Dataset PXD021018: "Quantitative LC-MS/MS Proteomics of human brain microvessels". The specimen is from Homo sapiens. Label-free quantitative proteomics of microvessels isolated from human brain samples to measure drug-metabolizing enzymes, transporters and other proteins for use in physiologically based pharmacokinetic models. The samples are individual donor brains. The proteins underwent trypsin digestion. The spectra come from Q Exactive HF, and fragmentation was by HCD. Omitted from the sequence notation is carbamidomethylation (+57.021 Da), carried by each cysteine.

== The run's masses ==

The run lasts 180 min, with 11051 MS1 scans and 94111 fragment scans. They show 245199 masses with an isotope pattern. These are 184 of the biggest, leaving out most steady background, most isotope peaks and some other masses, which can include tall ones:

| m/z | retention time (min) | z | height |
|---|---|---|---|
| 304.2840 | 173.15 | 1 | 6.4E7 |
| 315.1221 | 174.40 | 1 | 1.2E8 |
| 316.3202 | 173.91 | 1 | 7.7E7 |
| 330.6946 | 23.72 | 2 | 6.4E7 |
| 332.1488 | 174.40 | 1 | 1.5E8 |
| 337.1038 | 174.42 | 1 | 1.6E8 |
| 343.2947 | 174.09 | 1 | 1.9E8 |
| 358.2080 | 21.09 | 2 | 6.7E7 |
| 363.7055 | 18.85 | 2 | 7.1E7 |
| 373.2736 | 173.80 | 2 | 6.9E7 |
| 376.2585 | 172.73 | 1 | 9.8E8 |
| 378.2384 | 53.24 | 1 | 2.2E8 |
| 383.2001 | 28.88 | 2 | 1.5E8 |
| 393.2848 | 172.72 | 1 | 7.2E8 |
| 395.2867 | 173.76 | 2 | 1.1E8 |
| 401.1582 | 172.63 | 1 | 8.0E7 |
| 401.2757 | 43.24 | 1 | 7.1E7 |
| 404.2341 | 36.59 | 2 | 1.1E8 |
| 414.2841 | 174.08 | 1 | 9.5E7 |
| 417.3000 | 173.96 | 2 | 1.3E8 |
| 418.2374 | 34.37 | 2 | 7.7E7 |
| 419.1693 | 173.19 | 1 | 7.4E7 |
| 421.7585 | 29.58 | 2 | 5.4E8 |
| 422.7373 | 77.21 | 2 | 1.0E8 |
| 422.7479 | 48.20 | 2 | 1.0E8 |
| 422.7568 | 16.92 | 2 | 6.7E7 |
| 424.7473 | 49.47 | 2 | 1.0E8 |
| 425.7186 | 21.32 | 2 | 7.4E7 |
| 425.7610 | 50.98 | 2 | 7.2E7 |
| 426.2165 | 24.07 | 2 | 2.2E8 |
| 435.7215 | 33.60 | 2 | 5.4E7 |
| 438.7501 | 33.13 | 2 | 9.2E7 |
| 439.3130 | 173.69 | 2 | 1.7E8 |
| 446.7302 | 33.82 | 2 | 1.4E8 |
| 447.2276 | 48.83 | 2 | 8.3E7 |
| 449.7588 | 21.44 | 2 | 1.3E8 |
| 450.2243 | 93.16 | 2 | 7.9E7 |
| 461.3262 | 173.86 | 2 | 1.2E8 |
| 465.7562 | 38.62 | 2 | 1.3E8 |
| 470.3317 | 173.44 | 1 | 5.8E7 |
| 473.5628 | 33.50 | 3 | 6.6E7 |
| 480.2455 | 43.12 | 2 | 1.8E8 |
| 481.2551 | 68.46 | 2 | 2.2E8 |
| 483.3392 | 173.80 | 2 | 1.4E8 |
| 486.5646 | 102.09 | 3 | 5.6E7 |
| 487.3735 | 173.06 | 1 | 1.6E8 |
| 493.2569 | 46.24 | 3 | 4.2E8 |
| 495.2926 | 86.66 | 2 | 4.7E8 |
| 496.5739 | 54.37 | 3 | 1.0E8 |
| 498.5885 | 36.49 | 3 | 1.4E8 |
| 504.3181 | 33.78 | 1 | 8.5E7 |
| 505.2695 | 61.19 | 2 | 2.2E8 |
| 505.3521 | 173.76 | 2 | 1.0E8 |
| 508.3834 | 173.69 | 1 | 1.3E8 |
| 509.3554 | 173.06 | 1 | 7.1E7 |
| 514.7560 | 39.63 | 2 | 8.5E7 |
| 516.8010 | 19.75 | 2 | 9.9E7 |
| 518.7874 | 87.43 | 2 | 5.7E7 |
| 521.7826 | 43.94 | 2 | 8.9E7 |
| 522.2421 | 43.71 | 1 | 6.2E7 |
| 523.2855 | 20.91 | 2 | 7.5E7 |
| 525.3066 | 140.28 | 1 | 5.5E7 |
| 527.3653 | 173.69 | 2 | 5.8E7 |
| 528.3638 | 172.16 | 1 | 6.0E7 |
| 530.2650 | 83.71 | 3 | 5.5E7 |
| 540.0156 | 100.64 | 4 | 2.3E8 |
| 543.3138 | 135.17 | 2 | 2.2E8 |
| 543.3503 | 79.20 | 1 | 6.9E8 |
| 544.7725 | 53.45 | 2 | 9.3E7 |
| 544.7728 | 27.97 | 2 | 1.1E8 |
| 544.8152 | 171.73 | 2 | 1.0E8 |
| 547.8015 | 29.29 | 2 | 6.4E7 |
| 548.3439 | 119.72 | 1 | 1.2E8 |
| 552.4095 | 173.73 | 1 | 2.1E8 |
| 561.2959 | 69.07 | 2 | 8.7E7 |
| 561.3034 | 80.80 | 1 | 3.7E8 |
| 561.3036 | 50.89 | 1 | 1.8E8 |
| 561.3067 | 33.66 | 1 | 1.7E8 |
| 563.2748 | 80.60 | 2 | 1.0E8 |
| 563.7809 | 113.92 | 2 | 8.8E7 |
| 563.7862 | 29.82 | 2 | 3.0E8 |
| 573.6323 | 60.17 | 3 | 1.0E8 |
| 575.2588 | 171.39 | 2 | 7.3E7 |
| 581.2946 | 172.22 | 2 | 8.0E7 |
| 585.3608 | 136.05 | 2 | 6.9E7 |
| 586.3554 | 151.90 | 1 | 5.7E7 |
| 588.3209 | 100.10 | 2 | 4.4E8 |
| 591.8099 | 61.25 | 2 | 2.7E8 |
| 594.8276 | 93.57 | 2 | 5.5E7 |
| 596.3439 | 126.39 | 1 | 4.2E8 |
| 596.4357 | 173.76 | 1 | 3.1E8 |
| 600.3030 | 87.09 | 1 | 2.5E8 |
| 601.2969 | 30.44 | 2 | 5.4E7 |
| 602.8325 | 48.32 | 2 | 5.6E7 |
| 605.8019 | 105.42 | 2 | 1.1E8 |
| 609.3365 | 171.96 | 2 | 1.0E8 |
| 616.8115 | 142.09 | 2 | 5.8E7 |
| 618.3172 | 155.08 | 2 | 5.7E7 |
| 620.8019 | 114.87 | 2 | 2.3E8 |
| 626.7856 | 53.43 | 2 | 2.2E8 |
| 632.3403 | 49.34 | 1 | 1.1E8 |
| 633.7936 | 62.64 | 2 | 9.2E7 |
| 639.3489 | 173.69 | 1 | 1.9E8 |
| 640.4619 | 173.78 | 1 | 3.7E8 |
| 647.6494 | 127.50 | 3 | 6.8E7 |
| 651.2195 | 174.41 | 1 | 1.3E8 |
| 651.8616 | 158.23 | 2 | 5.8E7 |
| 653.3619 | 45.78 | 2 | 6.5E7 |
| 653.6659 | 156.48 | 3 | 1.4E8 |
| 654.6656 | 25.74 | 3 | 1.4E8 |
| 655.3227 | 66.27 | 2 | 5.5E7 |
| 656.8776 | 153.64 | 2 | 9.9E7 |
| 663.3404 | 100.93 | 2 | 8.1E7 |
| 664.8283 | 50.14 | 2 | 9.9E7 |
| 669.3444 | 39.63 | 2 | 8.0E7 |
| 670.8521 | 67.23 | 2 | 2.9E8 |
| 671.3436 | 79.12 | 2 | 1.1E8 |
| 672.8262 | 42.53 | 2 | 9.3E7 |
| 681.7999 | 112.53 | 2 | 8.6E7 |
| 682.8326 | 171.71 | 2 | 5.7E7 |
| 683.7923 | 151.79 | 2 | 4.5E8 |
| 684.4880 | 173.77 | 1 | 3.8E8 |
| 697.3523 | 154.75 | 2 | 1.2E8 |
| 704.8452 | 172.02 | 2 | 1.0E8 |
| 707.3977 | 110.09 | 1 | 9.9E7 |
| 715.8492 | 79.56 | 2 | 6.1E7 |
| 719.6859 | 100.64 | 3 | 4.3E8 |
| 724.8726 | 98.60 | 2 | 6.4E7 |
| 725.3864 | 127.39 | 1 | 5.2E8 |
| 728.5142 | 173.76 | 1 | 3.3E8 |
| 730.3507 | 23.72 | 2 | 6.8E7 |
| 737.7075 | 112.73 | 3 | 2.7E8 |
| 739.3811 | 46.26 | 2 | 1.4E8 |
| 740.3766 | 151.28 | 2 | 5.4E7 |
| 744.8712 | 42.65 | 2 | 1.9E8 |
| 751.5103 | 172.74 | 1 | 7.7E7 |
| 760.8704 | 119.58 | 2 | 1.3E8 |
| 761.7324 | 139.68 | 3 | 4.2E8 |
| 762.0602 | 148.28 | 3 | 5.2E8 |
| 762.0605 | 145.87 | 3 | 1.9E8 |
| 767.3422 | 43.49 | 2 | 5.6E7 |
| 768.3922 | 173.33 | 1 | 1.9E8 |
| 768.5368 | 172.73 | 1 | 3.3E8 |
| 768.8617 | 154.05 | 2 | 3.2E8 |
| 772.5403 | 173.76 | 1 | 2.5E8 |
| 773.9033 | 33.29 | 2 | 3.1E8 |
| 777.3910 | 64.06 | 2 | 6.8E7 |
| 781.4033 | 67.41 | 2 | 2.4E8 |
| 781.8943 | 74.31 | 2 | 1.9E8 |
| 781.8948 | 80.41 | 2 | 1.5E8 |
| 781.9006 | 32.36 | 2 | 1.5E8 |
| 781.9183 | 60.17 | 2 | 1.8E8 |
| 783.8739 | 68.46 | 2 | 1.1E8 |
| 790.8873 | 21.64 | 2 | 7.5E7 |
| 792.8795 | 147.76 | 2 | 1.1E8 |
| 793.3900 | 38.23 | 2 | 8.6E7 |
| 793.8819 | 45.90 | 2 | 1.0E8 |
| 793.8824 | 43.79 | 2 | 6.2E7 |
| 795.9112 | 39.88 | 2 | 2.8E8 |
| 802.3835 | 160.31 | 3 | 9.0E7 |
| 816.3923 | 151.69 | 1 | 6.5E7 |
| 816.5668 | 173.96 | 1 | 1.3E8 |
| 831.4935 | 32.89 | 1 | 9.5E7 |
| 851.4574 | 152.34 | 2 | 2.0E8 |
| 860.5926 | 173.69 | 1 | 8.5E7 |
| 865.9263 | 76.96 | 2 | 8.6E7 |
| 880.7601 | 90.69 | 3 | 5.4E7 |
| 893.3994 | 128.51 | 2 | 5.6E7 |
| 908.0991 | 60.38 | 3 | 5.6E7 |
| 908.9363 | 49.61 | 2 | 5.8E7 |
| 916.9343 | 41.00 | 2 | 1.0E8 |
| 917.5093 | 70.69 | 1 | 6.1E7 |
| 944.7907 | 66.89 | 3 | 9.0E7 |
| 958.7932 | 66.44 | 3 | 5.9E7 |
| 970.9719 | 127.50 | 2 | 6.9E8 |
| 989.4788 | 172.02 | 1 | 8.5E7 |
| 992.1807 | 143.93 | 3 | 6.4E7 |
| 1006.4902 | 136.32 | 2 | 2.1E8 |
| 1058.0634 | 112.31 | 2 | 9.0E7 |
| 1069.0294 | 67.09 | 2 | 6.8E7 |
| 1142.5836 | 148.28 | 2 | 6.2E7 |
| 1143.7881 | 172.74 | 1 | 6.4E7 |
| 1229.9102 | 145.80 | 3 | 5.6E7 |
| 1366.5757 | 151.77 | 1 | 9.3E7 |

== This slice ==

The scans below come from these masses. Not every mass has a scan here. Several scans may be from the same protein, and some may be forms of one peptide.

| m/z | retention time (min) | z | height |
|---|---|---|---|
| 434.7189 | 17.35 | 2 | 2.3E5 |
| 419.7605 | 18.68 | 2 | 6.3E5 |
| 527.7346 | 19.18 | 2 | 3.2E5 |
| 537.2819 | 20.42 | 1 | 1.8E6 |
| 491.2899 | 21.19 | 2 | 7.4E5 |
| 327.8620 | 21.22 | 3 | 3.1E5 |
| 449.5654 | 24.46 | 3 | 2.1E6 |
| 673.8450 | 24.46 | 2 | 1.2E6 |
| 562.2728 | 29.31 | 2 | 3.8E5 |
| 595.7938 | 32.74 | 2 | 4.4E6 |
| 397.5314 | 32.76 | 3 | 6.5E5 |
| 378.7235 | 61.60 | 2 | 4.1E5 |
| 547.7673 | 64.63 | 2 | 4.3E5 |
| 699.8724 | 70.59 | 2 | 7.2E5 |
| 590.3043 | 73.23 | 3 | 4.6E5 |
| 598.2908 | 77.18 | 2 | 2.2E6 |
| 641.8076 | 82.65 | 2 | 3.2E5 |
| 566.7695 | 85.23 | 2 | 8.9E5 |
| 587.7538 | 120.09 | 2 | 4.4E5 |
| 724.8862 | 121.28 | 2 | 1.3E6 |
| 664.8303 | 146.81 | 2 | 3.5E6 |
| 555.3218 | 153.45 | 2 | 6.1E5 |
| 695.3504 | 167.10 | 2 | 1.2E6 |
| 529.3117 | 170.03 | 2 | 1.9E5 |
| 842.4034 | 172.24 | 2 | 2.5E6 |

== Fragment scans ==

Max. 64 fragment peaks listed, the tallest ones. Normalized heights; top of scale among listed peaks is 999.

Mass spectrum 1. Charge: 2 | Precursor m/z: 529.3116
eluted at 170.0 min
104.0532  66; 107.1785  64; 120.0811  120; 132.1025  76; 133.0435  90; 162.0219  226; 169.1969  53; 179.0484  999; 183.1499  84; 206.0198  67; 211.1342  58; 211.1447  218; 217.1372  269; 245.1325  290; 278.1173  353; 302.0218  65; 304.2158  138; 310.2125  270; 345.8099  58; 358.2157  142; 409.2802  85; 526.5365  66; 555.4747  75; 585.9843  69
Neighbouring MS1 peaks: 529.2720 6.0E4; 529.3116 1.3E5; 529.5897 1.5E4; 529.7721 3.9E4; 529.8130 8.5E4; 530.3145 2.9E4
Assignments: 179.0484 is y1, 278.1173 is y2, 245.1325 is b2, 358.2157 is b3, 217.1372 is a2, 183.1499 is int. LP-CO, 211.1447 is int. LP, 310.2125 is int. PLV, 409.2802 is int. PLVV, 104.0532 is imm. M, 133.0435 is imm. C(cam)
Leading candidate: MIILPLVVC (high, 98%)

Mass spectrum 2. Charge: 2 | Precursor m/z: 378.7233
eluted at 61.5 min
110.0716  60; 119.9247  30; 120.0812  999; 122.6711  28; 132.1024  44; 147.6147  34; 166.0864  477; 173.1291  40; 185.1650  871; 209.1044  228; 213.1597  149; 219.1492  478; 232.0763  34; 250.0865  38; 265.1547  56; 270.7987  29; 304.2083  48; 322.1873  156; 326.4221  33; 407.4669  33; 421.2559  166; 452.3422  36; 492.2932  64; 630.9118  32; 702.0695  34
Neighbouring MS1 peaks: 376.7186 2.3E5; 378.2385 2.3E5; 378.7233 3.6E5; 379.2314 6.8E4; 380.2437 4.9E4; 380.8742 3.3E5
Assignments: 166.0864 is y1, 265.1547 is y2, 209.1044 is b2, 322.1873 is b3, 421.2559 is b4, 492.2932 is b5, 185.1650 is int. LV-CO, 213.1597 is int. LV, 110.0716 is imm. H, 120.0812 is imm. F
Leading candidate: AHLVAVF (high, 98%)

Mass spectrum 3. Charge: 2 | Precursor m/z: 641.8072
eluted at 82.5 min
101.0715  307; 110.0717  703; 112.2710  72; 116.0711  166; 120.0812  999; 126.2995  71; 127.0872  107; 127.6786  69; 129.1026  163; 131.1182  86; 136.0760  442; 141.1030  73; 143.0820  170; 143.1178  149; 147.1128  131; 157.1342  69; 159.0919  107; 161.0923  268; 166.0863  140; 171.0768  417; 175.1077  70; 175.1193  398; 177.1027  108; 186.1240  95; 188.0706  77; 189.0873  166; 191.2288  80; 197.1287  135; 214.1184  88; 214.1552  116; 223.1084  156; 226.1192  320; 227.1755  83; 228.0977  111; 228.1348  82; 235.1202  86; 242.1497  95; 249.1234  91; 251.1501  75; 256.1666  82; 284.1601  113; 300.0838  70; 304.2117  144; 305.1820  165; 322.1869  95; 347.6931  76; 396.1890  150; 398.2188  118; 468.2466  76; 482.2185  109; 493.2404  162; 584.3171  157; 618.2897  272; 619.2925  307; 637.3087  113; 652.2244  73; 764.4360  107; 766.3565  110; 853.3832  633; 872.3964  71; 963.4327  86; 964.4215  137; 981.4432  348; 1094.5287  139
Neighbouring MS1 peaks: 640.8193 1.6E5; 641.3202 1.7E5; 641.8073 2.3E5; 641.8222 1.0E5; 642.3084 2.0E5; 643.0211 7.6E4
Assignments: 175.1193 is y1, 322.1869 is y2, 637.3087 is y4, 766.3565 is y5, 853.3832 is y6, 981.4432 is y7, 1094.5287 is y8, 189.0873 is b2, 963.4327 is y7-H2O, 964.4215 is y7-NH3, 482.2185 is y7-H2O++, 171.0768 is b2-H2O, 284.1601 is b3-H2O, 161.0923 is a2, 214.1552 is int. LQ-CO, 242.1497 is int. LQ, 101.0715 is imm. Q, 120.0812 is imm. F, 159.0919 is imm. W
Leading candidate: STLQSEEWFR (high, 99%)

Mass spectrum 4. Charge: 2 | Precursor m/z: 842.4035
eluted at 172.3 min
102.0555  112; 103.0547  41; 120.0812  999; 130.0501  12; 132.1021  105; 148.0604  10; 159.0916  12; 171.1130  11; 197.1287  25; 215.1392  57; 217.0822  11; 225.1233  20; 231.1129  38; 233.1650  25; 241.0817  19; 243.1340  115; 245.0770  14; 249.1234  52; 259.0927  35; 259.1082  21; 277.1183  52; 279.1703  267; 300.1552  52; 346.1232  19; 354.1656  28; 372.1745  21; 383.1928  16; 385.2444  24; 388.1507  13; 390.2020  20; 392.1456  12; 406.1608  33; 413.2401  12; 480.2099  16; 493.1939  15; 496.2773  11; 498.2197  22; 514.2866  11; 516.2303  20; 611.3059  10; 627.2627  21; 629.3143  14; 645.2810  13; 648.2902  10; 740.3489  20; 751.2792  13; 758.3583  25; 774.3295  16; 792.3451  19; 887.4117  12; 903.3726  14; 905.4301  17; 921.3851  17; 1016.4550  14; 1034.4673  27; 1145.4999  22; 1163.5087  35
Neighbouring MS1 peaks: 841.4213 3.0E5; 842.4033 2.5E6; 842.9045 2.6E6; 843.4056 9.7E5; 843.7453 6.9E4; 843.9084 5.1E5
Assignments: 132.1021 is y1, 279.1703 is y2, 243.1340 is b2, 300.1552 is b3, 413.2401 is b4, 514.2866 is b5, 629.3143 is b6, 758.3583 is b7, 905.4301 is b8, 1034.4673 is b9, 1163.5087 is b10, 390.2020 is y3-H2O, 225.1233 is b2-H2O, 496.2773 is b5-H2O, 611.3059 is b6-H2O, 740.3489 is b7-H2O, 887.4117 is b8-H2O, 1016.4550 is b9-H2O, 1145.4999 is b10-H2O, 215.1392 is a2, 385.2444 is a4, 171.1130 is int. GL, 217.0822 is int. TD, 241.0817 is int. EE-H2O, 245.0770 is int. DE, 249.1234 is int. EF-CO, 259.0927 is int. EE, 259.1082 is int. EF-H2O, 277.1183 is int. EF, 346.1232 is int. TDE, 354.1656 is int. EEL-H2O, 372.1745 is int. EEL, 388.1507 is int. EFE-H2O, 392.1456 is int. DEF, 406.1608 is int. EFE, 493.1939 is int. TDEF, 102.0555 is imm. E, 120.0812 is imm. F
Leading candidate: LEGLTDEFEELEFL (high, 99%)

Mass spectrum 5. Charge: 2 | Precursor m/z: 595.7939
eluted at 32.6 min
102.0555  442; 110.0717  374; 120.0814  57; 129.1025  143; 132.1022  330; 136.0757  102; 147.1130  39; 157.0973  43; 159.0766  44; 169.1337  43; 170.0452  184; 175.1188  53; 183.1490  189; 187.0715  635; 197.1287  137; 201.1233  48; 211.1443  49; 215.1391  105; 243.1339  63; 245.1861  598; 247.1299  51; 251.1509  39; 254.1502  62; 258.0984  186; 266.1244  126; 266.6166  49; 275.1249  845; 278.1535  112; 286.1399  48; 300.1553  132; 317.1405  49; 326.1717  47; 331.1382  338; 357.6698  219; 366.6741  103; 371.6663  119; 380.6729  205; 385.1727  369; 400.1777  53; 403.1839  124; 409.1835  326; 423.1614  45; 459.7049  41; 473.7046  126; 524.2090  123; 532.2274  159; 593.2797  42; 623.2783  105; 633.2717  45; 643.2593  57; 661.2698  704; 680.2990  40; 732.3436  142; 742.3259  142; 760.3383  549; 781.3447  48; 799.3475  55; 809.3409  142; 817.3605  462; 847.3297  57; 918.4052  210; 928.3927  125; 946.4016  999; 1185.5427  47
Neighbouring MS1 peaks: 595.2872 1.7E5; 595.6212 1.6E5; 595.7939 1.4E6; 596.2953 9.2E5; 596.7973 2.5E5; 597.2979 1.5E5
Assignments: 132.1022 is y1, 245.1861 is y2, 275.1249 is b2, 403.1839 is b3, 532.2274 is b4, 661.2698 is b5, 331.1382 is b5++, 760.3383 is b6, 380.6729 is b6++, 817.3605 is b7, 409.1835 is b7++, 946.4016 is b8, 473.7046 is b8++, 385.1727 is b3-H2O, 643.2593 is b5-H2O, 742.3259 is b6-H2O, 371.6663 is b6-H2O++, 799.3475 is b7-H2O, 400.1777 is b7-H2O++, 928.3927 is b8-H2O, 247.1299 is a2, 633.2717 is a5, 732.3436 is a6, 918.4052 is a8, 129.1025 is int. VG-CO, 157.0973 is int. VG, 159.0766 is int. GE-CO, 187.0715 is int. GE, 215.1391 is int. EL-CO, 243.1339 is int. EL, 266.1244 is int. HQ, 286.1399 is int. EVG, 300.1553 is int. GEL, 524.2090 is int. HQEE, 102.0555 is imm. E, 110.0717 is imm. H
Leading candidate: HHQEEVGELL (high, 99%)

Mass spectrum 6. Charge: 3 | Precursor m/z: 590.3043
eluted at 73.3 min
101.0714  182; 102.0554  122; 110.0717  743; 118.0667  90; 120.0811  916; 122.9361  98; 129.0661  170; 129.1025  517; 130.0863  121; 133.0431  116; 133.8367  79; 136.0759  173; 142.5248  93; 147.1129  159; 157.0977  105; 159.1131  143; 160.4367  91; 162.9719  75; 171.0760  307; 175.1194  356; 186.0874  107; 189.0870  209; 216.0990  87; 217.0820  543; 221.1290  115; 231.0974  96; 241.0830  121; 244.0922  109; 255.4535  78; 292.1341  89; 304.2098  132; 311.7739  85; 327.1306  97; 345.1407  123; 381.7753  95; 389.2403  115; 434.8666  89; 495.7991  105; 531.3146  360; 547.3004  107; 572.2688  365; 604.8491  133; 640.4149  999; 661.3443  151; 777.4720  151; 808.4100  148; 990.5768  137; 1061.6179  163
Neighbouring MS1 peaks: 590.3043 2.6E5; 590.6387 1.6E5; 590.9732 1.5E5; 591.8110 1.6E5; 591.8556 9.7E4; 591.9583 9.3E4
Assignments: 175.1194 is y1, 640.4149 is y6, 777.4720 is y7, 389.2403 is y7++, 990.5768 is y10, 495.7991 is y10++, 1061.6179 is y11, 531.3146 is y11++, 604.8491 is y12++, 217.0820 is b2, 189.0870 is a2, 101.0714 is int. AG-CO, 129.0661 is int. AG, 129.1025 is int. GV-CO, 157.0977 is int. GV, 186.0874 is int. AGG, 216.0990 is int. NE-CO, 231.0974 is int. ET, 244.0922 is int. NE, 327.1306 is int. NET-H2O, 345.1407 is int. NET, 102.0554 is imm. E, 110.0717 is imm. H, 120.0811 is imm. F
Leading candidate: TDNETFAGGVHPAIALR (fairly high, 90%)

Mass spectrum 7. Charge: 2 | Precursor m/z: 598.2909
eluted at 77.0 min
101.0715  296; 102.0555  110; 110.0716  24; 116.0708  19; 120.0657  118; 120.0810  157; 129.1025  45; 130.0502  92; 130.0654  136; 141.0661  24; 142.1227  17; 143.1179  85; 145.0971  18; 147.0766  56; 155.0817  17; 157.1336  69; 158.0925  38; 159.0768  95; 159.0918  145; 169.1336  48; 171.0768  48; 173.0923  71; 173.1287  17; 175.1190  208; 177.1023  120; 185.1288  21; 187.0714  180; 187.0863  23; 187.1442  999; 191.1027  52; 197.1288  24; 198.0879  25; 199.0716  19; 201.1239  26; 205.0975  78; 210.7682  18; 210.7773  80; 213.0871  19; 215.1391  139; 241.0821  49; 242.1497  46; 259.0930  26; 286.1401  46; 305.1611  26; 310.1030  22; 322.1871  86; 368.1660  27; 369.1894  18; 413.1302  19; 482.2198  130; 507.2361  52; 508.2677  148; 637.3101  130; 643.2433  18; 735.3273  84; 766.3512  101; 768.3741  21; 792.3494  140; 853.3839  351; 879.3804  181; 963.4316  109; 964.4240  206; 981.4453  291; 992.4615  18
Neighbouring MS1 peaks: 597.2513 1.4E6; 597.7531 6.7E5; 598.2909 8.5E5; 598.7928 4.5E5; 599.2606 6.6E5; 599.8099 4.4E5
Compared with scan 3, this peptide measures about 87.03 Da lighter. Recurring here: scan 3's y1, y2, y4, y5, y6 and y7.
Assignments: 175.1190 is y1, 322.1871 is y2, 508.2677 is y3, 637.3101 is y4, 766.3512 is y5, 853.3839 is y6, 981.4453 is y7, 215.1391 is b2, 158.0925 is y1-NH3, 305.1611 is y2-NH3, 963.4316 is y7-H2O, 964.4240 is y7-NH3, 482.2198 is y7-H2O++, 197.1288 is b2-H2O, 187.1442 is a2, 241.0821 is int. EE-H2O, 242.1497 is int. LQ, 259.0930 is int. EE, 101.0715 is imm. Q, 102.0555 is imm. E, 120.0810 is imm. F, 159.0918 is imm. W
Leading candidate: TLQSEEWFR (high, 99%)

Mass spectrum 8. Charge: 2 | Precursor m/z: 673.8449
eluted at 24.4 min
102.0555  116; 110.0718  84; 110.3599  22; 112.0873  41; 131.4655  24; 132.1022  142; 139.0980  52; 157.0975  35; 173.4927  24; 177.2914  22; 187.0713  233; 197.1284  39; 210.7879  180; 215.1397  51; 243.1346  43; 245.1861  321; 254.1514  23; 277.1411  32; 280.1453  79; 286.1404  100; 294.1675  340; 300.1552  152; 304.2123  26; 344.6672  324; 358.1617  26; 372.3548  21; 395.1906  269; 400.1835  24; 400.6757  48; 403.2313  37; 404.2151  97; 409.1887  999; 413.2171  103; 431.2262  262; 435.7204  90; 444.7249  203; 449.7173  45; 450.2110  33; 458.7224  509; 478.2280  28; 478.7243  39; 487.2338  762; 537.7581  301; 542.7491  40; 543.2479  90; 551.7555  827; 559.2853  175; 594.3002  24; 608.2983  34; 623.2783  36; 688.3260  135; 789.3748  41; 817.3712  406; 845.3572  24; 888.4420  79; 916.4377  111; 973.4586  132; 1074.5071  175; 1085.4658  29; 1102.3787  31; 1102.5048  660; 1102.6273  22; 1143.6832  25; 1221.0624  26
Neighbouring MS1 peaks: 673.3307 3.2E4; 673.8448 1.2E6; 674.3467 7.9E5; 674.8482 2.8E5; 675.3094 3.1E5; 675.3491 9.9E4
Against scan 5, this peptide measures about 156.10 Da heavier. Recurring here: scan 5's y1 and y2. Moved by the same mass, divided by the ion's charge: scan 5's b2 to 431.2262 (b3 here), b3 to 559.2853 (b4 here), b4 to 688.3260 (b5 here), b5 to 817.3712 (b6 here), b5++ to 409.1887 (b6++ here).
Assignments: 132.1022 is y1, 245.1861 is y2, 294.1675 is b2, 431.2262 is b3, 559.2853 is b4, 688.3260 is b5, 344.6672 is b5++, 817.3712 is b6, 409.1887 is b6++, 916.4377 is b7, 458.7224 is b7++, 973.4586 is b8, 487.2338 is b8++, 1102.5048 is b9, 551.7555 is b9++, 608.2983 is b10++, 277.1411 is b2-NH3, 413.2171 is b3-H2O, 400.1835 is b6-H2O++, 400.6757 is b6-NH3++, 449.7173 is b7-H2O++, 450.2110 is b7-NH3++, 478.2280 is b8-H2O++, 478.7243 is b8-NH3++, 542.7491 is b9-H2O++, 403.2313 is a3, 789.3748 is a6, 888.4420 is a7, 1074.5071 is a9, 157.0975 is int. VG, 187.0713 is int. GE, 215.1397 is int. EL-CO, 243.1346 is int. EL, 286.1404 is int. EVG, 300.1552 is int. GEL, 358.1617 is int. EEV, 102.0555 is imm. E, 110.0718 is imm. H, 112.0873 is imm. R-NH3
Leading candidate: RHHQEEVGELL (high, 99%)

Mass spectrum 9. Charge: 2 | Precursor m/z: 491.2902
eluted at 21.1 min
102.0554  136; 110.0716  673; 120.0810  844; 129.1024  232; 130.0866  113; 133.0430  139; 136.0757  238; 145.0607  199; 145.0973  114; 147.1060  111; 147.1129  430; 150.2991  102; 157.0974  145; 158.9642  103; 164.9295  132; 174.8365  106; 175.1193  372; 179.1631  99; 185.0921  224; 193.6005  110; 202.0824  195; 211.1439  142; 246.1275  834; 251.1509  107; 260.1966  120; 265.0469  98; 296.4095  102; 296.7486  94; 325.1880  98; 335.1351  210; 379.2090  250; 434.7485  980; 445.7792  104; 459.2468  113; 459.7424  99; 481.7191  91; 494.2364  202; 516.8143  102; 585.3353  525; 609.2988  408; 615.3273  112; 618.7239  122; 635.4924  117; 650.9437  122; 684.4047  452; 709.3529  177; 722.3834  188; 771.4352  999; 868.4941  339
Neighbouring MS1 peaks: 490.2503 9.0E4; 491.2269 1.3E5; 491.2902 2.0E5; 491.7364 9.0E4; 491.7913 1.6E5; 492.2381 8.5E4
Assignments: 147.1129 is y1, 260.1966 is y2, 684.4047 is y6, 771.4352 is y7, 868.4941 is y8, 434.7485 is y8++, 211.1439 is b2, 722.3834 is b7, 129.1024 is y1-H2O, 130.0866 is y1-NH3, 157.0974 is int. PS-CO, 185.0921 is int. PS, 251.1509 is int. HI, 609.2988 is int. PSVSTH, 110.0716 is imm. H
Leading candidate: IPSVSTHIK (high, 99%)

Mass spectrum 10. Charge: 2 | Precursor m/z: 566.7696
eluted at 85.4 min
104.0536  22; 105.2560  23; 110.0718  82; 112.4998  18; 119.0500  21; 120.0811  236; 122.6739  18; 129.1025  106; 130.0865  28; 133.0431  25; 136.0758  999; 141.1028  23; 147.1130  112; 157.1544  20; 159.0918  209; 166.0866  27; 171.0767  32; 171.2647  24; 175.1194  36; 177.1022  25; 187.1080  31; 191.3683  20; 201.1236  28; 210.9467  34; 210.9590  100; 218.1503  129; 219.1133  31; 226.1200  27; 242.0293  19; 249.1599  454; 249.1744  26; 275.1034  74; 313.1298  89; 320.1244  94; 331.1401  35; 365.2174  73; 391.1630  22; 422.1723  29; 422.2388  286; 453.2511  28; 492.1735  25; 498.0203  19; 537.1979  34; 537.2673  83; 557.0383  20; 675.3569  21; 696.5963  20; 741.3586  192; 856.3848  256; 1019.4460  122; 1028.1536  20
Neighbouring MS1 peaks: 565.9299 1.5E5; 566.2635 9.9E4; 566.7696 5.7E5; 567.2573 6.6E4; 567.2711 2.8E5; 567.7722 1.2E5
Assignments: 147.1130 is y1, 218.1503 is y2, 365.2174 is y3, 422.2388 is y4, 537.2673 is y5, 741.3586 is y7, 856.3848 is y8, 1019.4460 is y9, 129.1025 is y1-H2O, 130.0865 is y1-NH3, 201.1236 is y2-NH3, 249.1599 is a2, 219.1133 is int. FA, 320.1244 is int. DGF, 391.1630 is int. DGFA, 120.0811 is imm. F, 136.0758 is imm. Y
Leading candidate: IYDGFDGFAK (high, 99%)

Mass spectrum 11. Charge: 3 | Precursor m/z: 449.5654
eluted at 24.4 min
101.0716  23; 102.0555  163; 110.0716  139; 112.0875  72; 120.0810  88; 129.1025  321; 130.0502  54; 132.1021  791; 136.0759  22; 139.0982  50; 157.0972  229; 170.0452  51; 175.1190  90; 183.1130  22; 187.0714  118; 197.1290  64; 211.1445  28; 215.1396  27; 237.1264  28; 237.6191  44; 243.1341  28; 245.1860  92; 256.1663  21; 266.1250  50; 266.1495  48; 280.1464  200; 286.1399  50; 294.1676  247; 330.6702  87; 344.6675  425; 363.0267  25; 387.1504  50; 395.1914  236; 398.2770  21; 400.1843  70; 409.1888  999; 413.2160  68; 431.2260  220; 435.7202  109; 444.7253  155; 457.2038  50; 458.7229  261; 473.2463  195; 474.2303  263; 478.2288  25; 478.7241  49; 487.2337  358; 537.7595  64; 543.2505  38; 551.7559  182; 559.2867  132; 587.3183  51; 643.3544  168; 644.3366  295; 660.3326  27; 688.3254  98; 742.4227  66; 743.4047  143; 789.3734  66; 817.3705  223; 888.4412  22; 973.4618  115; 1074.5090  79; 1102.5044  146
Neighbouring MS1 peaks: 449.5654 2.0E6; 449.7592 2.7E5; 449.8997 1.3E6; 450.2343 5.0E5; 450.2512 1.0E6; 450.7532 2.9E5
The same neutral mass as scan 8, at another charge and at about the same time. The peaks in common include scan 8's b6++, b7++, b8, b8++, b9, b9++, y1 and y2.
Assignments: 132.1021 is y1, 245.1860 is y2, 294.1676 is b2, 431.2260 is b3, 559.2867 is b4, 280.1464 is b4++, 688.3254 is b5, 344.6675 is b5++, 817.3705 is b6, 409.1888 is b6++, 458.7229 is b7++, 973.4618 is b8, 487.2337 is b8++, 1102.5044 is b9, 551.7559 is b9++, 413.2160 is b3-H2O, 400.1843 is b6-H2O++, 478.2288 is b8-H2O++, 478.7241 is b8-NH3++, 660.3326 is a5, 789.3734 is a6, 1074.5090 is a9, 129.1025 is int. VG-CO, 157.0972 is int. VG, 187.0714 is int. GE, 215.1396 is int. EL-CO, 243.1341 is int. EL, 266.1250 is int. HQ, 286.1399 is int. EVG, 387.1504 is int. QEE, 101.0716 is imm. Q, 102.0555 is imm. E, 110.0716 is imm. H, 112.0875 is imm. R-NH3
Leading candidate: RHHQEEVGELL (high, 99%)

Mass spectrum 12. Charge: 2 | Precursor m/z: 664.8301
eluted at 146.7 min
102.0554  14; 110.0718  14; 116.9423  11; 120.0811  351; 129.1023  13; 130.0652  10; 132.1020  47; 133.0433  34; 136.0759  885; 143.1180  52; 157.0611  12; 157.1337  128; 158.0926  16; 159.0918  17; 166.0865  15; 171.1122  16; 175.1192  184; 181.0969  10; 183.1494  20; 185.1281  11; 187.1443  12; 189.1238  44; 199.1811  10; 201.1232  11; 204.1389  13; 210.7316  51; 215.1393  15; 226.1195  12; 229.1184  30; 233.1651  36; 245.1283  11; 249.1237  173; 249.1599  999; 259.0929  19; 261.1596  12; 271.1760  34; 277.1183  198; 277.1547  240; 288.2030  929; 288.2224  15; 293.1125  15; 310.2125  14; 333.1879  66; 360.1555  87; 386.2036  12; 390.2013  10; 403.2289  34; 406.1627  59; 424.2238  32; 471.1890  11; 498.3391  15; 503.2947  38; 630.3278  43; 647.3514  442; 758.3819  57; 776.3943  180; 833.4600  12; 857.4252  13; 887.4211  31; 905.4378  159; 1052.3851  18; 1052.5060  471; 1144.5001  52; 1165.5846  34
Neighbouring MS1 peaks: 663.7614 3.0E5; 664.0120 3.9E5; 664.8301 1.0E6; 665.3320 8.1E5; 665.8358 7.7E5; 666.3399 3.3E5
Assignments: 175.1192 is y1, 288.2030 is y2, 403.2289 is y3, 647.3514 is y5, 776.3943 is y6, 905.4378 is y7, 1052.5060 is y8, 1165.5846 is y9, 277.1547 is b2, 424.2238 is b3, 158.0926 is y1-NH3, 271.1760 is y2-NH3, 386.2036 is y3-NH3, 630.3278 is y5-NH3, 758.3819 is y6-H2O, 887.4211 is y7-H2O, 249.1599 is a2, 201.1232 is int. DI-CO, 229.1184 is int. DI, 233.1651 is int. IF-CO, 245.1283 is int. PF, 249.1237 is int. FE-CO, 259.0929 is int. EE, 261.1596 is int. IF, 277.1183 is int. FE, 360.1555 is int. PFD, 390.2013 is int. IFE, 406.1627 is int. FEE, 102.0554 is imm. E, 120.0811 is imm. F, 136.0759 is imm. Y
Leading candidate: YIFEEPFDIR (high, 99%)

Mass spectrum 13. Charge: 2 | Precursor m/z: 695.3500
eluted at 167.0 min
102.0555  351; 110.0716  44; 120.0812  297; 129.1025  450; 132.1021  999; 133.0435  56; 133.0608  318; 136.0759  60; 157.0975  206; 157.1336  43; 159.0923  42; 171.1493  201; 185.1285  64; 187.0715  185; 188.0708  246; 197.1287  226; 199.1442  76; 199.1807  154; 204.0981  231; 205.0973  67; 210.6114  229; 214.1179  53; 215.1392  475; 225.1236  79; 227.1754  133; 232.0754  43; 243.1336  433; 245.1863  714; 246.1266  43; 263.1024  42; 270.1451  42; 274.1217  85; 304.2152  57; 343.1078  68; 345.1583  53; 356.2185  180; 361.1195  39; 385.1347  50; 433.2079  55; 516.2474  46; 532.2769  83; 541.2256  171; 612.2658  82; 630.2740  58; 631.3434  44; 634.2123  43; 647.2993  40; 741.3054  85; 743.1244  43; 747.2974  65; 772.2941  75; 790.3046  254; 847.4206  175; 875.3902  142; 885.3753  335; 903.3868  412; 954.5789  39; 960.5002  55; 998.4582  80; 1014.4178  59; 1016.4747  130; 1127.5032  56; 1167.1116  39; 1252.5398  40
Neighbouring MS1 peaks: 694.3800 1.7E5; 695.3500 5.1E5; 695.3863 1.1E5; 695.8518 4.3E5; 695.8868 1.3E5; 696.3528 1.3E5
Assignments: 132.1021 is y1, 245.1863 is y2, 960.5002 is y8, 157.0975 is b2, 214.1179 is b3, 630.2740 is b7, 790.3046 is b8, 903.3868 is b9, 1016.4747 is b10, 227.1754 is y2-H2O, 356.2185 is y3-H2O, 541.2256 is b6-H2O, 612.2658 is b7-H2O, 772.2941 is b8-H2O, 885.3753 is b9-H2O, 998.4582 is b10-H2O, 1127.5032 is b11-H2O, 129.1025 is a2, 875.3902 is a9, 215.1392 is int. IE-CO, 225.1236 is int. IE-H2O, 232.0754 is int. AC, 243.1336 is int. IE, 246.1266 is int. CL-CO, 274.1217 is int. CL, 343.1078 is int. EAC-H2O, 345.1583 is int. ACL, 361.1195 is int. EAC, 516.2474 is int. CLIE, 102.0555 is imm. E, 133.0435 is imm. C(cam)
Leading candidate: GVGTDEACLIEIL (high, 99%)

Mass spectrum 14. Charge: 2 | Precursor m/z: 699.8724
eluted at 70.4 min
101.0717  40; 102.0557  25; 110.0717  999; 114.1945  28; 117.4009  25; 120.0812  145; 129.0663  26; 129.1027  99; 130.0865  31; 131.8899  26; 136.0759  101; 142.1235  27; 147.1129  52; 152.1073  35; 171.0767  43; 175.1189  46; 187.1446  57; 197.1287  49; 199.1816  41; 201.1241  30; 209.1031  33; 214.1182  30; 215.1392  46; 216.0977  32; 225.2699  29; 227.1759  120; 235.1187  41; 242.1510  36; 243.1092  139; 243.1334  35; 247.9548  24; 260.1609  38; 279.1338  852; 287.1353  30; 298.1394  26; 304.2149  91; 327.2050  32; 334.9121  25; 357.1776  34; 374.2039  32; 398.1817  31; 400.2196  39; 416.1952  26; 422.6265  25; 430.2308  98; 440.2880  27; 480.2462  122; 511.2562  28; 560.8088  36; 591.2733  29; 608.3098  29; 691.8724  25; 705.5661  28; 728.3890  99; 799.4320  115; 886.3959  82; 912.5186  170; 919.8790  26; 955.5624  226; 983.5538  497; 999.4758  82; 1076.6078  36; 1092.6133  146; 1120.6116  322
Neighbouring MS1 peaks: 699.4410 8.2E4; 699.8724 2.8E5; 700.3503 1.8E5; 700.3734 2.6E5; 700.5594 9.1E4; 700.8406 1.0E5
Assignments: 279.1338 is y2, 416.1952 is y3, 728.3890 is b6, 799.4320 is b7, 400.2196 is b7++, 912.5186 is b8, 983.5538 is b9, 1120.6116 is b10, 560.8088 is b10++, 398.1817 is y3-H2O, 955.5624 is a9, 1092.6133 is a10, 187.1446 is int. IT-CO, 197.1287 is int. IT-H2O, 201.1241 is int. TV, 209.1031 is int. AH, 215.1392 is int. IT, 235.1187 is int. HP, 102.0557 is imm. E, 110.0717 is imm. H, 136.0759 is imm. Y
Leading candidate: RITVEEALAHPY (low, 50%)

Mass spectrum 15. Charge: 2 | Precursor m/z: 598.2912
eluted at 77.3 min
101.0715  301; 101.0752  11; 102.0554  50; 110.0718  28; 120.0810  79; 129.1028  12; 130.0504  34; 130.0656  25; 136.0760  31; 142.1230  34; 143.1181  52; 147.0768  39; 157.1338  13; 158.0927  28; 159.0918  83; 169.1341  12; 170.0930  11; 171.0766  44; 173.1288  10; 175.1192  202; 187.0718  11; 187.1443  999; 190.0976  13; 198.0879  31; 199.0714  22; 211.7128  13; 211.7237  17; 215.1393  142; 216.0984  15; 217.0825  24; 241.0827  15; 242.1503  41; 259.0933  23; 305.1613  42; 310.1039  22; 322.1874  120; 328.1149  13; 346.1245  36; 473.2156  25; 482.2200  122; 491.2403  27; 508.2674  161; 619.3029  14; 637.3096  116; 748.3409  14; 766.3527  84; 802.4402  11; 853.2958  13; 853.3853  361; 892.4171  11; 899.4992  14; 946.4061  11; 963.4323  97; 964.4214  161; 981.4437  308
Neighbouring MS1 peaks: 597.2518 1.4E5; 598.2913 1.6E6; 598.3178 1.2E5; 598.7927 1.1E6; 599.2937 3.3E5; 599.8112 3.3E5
Same precursor as scan 7 and at about the same time. Recurring here: scan 7's b2, y1, y2, y3, y4, y5, y6 and y7.
Assignments: 175.1192 is y1, 322.1874 is y2, 508.2674 is y3, 637.3096 is y4, 766.3527 is y5, 853.3853 is y6, 981.4437 is y7, 215.1393 is b2, 158.0927 is y1-NH3, 305.1613 is y2-NH3, 491.2403 is y3-NH3, 619.3029 is y4-H2O, 748.3409 is y5-H2O, 963.4323 is y7-H2O, 964.4214 is y7-NH3, 482.2200 is y7-H2O++, 187.1443 is a2, 198.0879 is int. QS-H2O, 199.0714 is int. SE-H2O, 216.0984 is int. QS, 217.0825 is int. SE, 241.0827 is int. EE-H2O, 242.1503 is int. LQ, 259.0933 is int. EE, 328.1149 is int. SEE-H2O, 346.1245 is int. SEE, 101.0715 is imm. Q, 102.0554 is imm. E, 120.0810 is imm. F, 159.0918 is imm. W
Leading candidate: TLQSEEWFR (high, 99%)

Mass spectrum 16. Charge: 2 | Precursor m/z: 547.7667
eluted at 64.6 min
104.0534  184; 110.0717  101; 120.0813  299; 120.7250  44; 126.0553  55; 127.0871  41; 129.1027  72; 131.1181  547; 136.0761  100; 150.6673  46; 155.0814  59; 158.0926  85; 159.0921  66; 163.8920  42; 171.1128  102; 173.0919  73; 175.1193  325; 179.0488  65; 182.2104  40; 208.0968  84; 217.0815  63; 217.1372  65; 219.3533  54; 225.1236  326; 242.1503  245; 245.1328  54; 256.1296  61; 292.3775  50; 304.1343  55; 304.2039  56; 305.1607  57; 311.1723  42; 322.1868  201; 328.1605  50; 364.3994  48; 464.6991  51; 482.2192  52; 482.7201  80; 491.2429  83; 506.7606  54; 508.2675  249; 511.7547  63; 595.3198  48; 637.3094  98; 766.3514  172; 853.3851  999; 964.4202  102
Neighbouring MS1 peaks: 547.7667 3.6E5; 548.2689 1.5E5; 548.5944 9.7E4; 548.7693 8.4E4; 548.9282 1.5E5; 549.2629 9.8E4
Compared with scan 7, this peptide measures about 101.05 Da lighter. Recurring here: that scan's y1, y2, y3, y4, y5 and y6.
Assignments: 175.1193 is y1, 322.1868 is y2, 508.2675 is y3, 637.3094 is y4, 766.3514 is y5, 853.3851 is y6, 242.1503 is b2, 158.0926 is y1-NH3, 305.1607 is y2-NH3, 491.2429 is y3-NH3, 964.4202 is y7-NH3, 482.2192 is y7-H2O++, 225.1236 is b2-NH3, 311.1723 is b3-H2O, 217.0815 is int. SE, 120.0813 is imm. F, 159.0921 is imm. W
Leading candidate: LQSEEWFR (high, 99%)

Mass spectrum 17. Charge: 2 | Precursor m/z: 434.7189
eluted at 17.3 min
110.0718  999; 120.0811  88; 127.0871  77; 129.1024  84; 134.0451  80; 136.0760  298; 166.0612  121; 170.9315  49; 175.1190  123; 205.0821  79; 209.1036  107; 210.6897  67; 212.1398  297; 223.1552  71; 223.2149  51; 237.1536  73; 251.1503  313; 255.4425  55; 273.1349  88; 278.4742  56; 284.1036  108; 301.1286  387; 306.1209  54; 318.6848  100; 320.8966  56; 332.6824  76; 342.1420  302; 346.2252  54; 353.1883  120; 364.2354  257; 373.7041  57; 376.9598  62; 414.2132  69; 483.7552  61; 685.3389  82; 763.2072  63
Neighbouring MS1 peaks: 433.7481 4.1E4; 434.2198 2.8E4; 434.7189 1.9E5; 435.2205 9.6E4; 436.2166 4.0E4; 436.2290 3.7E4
Assignments: 134.0451 is y1, 205.0821 is y2, 342.1420 is y3, 353.1883 is y6++, 301.1286 is b2, 414.2132 is b3, 332.6824 is b5++, 273.1349 is a2, 209.1036 is int. HA, 223.1552 is int. HI-CO, 251.1503 is int. HI, 364.2354 is int. HII, 110.0718 is imm. H, 136.0760 is imm. Y
Leading candidate: YHIIHAD (high, 99%)

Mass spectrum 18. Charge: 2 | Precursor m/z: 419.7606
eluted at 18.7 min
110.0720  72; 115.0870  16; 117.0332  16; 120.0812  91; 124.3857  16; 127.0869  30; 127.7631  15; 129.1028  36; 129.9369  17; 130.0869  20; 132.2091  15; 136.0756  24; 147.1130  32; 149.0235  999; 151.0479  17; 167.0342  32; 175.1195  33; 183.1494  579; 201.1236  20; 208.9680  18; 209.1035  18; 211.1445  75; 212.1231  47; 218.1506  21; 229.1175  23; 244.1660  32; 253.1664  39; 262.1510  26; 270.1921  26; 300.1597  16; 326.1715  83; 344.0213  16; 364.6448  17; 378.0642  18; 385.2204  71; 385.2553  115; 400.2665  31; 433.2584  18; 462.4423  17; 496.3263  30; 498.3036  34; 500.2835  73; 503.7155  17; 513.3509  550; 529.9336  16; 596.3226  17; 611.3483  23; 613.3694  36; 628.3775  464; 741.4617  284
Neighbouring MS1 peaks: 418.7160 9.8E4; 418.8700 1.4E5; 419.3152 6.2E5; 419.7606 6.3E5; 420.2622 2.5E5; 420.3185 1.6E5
Assignments: 147.1130 is y1, 244.1660 is y2, 400.2665 is y3, 513.3509 is y4, 628.3775 is y5, 741.4617 is y6, 211.1445 is b2, 326.1715 is b3, 129.1028 is y1-H2O, 130.0869 is y1-NH3, 496.3263 is y4-NH3, 611.3483 is y5-NH3, 183.1494 is a2, 201.1236 is int. LD-CO, 229.1175 is int. LD, 270.1921 is int. LR, 385.2204 is int. DLR, 498.3036 is int. LDLR
Leading candidate: PLDLRPK (high, 99%)

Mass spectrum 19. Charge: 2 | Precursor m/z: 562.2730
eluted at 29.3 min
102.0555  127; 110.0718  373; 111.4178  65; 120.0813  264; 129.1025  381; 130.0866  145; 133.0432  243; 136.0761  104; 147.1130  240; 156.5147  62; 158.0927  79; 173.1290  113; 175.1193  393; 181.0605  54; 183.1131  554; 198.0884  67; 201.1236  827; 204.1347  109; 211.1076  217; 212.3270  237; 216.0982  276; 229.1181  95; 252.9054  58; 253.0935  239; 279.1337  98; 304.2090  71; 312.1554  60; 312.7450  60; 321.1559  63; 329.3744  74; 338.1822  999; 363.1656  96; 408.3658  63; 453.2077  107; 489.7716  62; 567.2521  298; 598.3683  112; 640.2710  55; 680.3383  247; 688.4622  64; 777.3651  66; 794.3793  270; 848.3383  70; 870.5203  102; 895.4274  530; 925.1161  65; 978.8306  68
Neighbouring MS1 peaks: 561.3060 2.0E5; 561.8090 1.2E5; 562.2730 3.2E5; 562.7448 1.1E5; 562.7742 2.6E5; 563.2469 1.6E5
Assignments: 175.1193 is y1, 338.1822 is y2, 453.2077 is y3, 567.2521 is y4, 680.3383 is y5, 794.3793 is y6, 895.4274 is y7, 229.1181 is b2, 158.0927 is y1-NH3, 321.1559 is y2-NH3, 211.1076 is b2-H2O, 312.1554 is b3-H2O, 102.0555 is a1, 201.1236 is a2, 198.0884 is int. TN-H2O, 216.0982 is int. TN, 136.0761 is imm. Y
Leading candidate: EVTNLNDYR (high, 99%)

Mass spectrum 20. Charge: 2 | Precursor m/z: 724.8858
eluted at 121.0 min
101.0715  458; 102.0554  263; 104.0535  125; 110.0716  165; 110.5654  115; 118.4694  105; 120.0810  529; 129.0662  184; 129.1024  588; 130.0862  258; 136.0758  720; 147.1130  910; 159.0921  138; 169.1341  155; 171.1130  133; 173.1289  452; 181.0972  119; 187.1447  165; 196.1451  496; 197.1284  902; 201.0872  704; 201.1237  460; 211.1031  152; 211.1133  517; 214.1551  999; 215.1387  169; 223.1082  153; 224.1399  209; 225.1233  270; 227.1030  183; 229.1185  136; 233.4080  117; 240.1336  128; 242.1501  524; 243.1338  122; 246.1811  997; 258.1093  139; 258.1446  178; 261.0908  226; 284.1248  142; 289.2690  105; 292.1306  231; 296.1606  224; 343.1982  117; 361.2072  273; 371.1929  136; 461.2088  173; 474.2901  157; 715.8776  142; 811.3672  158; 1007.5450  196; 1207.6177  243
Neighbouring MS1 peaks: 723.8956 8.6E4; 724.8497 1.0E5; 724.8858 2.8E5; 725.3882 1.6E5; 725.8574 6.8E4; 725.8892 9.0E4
Assignments: 147.1130 is y1, 246.1811 is y2, 361.2072 is y3, 474.2901 is y4, 1007.5450 is y8, 1207.6177 is y10, 242.1501 is b2, 129.1024 is y1-H2O, 130.0862 is y1-NH3, 343.1982 is y3-H2O, 224.1399 is b2-H2O, 225.1233 is b2-NH3, 296.1606 is b3-NH3, 101.0715 is a1, 214.1551 is a2, 715.8776 is precursor-H2O++, 201.0872 is int. AE, 201.1237 is int. LD-CO, 215.1387 is int. EL-CO, 229.1185 is int. LD, 243.1338 is int. EL, 258.1093 is int. QE, 292.1306 is int. YQ, 371.1929 is int. QEL, 102.0554 is imm. E, 136.0758 is imm. Y
Leading candidate: QLAEYQELLDVK (high, 99%)

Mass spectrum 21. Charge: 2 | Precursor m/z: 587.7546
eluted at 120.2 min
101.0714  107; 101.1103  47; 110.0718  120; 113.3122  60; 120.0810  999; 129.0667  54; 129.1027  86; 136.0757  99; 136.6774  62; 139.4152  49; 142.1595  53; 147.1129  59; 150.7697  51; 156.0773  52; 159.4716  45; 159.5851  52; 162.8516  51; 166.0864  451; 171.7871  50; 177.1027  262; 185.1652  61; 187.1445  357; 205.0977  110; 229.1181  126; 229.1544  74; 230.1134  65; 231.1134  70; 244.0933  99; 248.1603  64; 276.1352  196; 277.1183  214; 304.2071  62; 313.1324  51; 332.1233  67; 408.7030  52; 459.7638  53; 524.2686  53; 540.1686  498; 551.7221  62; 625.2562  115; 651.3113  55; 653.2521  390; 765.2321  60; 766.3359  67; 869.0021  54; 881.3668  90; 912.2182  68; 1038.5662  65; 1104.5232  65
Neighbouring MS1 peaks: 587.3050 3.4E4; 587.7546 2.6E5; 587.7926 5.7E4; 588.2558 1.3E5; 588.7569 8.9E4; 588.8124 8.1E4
Assignments: 166.0864 is y1, 540.1686 is b5, 653.2521 is b6, 766.3359 is b7, 881.3668 is b8, 276.1352 is y2-H2O, 277.1183 is y2-NH3, 625.2562 is a6, 229.1181 is int. LD, 244.0933 is int. DQ, 101.0714 is imm. Q, 110.0718 is imm. H, 120.0810 is imm. F
Leading candidate: DDDHGILDQF (high, 99%)

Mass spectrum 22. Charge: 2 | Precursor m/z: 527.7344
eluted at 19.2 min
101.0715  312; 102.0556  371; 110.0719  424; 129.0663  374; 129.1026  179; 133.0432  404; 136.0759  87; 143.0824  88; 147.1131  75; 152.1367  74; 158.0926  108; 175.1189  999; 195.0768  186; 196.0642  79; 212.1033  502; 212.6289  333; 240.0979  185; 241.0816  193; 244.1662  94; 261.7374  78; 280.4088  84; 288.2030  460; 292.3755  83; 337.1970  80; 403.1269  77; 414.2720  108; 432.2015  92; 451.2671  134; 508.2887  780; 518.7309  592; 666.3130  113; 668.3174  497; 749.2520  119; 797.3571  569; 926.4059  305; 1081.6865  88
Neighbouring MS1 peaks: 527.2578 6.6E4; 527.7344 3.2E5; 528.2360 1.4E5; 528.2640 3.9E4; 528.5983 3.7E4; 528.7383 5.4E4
Assignments: 175.1189 is y1, 288.2030 is y2, 451.2671 is y3, 508.2887 is y4, 668.3174 is y5, 797.3571 is y6, 926.4059 is y7, 158.0926 is y1-NH3, 240.0979 is b2-H2O, 241.0816 is b2-NH3, 749.2520 is b6-H2O, 101.0715 is a1, 518.7309 is precursor-H2O++, 102.0556 is imm. E, 133.0432 is imm. C(cam), 136.0759 is imm. Y
Leading candidate: QEECGYLR (high, 99%)

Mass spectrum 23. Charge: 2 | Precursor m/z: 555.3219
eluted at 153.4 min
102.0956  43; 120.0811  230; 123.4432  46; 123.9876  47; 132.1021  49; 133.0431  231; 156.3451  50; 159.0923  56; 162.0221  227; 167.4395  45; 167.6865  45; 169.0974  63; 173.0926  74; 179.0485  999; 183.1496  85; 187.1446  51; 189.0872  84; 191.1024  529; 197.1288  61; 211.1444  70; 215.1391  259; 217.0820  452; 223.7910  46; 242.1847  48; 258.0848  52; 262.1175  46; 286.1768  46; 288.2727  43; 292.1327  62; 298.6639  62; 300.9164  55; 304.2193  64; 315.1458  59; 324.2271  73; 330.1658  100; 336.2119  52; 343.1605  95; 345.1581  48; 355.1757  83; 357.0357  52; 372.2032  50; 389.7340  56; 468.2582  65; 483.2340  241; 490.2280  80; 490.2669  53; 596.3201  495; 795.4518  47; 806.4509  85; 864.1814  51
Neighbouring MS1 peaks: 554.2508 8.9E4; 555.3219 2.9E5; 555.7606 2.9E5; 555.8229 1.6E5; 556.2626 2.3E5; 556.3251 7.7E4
Assignments: 191.1024 is y2, 211.1444 is b2, 468.2582 is b4, 596.3201 is b5, 806.4509 is b7, 173.0926 is y2-H2O, 286.1768 is y3-H2O, 183.1496 is a2, 324.2271 is int. PIL, 355.1757 is int. PAW, 483.2340 is int. PAWQ, 159.0923 is imm. W
Leading candidate: LPAWQPILTA (high, 99%)

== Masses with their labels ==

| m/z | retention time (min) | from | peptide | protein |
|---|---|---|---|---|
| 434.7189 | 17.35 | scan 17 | YHIIHAD | MARS1 |
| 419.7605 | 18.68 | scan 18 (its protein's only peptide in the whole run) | PLDLRPK | RPL35 (rests on one peptide) |
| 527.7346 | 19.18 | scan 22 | QEECGYLR | NEFH |
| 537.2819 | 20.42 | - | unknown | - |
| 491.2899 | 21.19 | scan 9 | IPSVSTHIK | NEFH |
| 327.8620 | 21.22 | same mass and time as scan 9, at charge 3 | IPSVSTHIK | NEFH |
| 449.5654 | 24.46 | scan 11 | RHHQEEVGELL | NEFH |
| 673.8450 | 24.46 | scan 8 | RHHQEEVGELL | NEFH |
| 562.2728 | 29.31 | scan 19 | EVTNLNDYR | ANP32A (or a close relative) |
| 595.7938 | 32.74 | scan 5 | HHQEEVGELL | NEFH |
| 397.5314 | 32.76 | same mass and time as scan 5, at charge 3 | HHQEEVGELL | NEFH |
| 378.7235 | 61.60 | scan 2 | AHLVAVF | ANXA11 |
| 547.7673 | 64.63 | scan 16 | LQSEEWFR | NEFH |
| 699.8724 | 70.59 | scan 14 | RITVEEALAHPY (uncertain) | MAPK3, if the peptide is right |
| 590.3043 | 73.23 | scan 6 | TDNETFAGGVHPAIALR | RO60 |
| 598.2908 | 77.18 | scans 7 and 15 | TLQSEEWFR | NEFH |
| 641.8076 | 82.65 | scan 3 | STLQSEEWFR | NEFH |
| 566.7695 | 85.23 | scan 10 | IYDGFDGFAK | PFKP |
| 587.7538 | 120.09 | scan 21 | DDDHGILDQF | PALM2AKAP2 |
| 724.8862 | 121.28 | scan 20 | QLAEYQELLDVK | LMNB2 |
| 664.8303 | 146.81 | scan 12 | YIFEEPFDIR | PFKP |
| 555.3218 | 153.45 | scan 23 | LPAWQPILTA | TMEM30A |
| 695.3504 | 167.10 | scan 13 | GVGTDEACLIEIL | ANXA11 |
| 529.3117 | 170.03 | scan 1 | MIILPLVVC | SLC1A4 (or a close relative) |
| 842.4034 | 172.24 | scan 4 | LEGLTDEFEELEFL | ANP32A |

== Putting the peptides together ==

- Scans 2 and 13: 2 peptides of Annexin A11 (ANXA11, P50995). These scans cover residues 287-299 and 389-395 of its 505 residues.
- Scans 3, 5, 7, 8, 9, 11, 15, 16 and 22: 7 peptides of Neurofilament heavy polypeptide (NEFH, P12036). These scans cover residues 224-242, 285-294 and 429-437 of its 1020 residues.
- Scans 4 and 19: 2 peptides of Acidic leucine-rich nuclear phosphoprotein 32 family member A (ANP32A, P39687). These scans cover residues 34-47 and 124-132 of its 249 residues. 1 of the peptides could also come from a close relative.
- Scans 10 and 12: 2 peptides of ATP-dependent 6-phosphofructokinase, platelet type (PFKP, Q01813). These scans cover residues 446-455 and 604-613 of its 784 residues.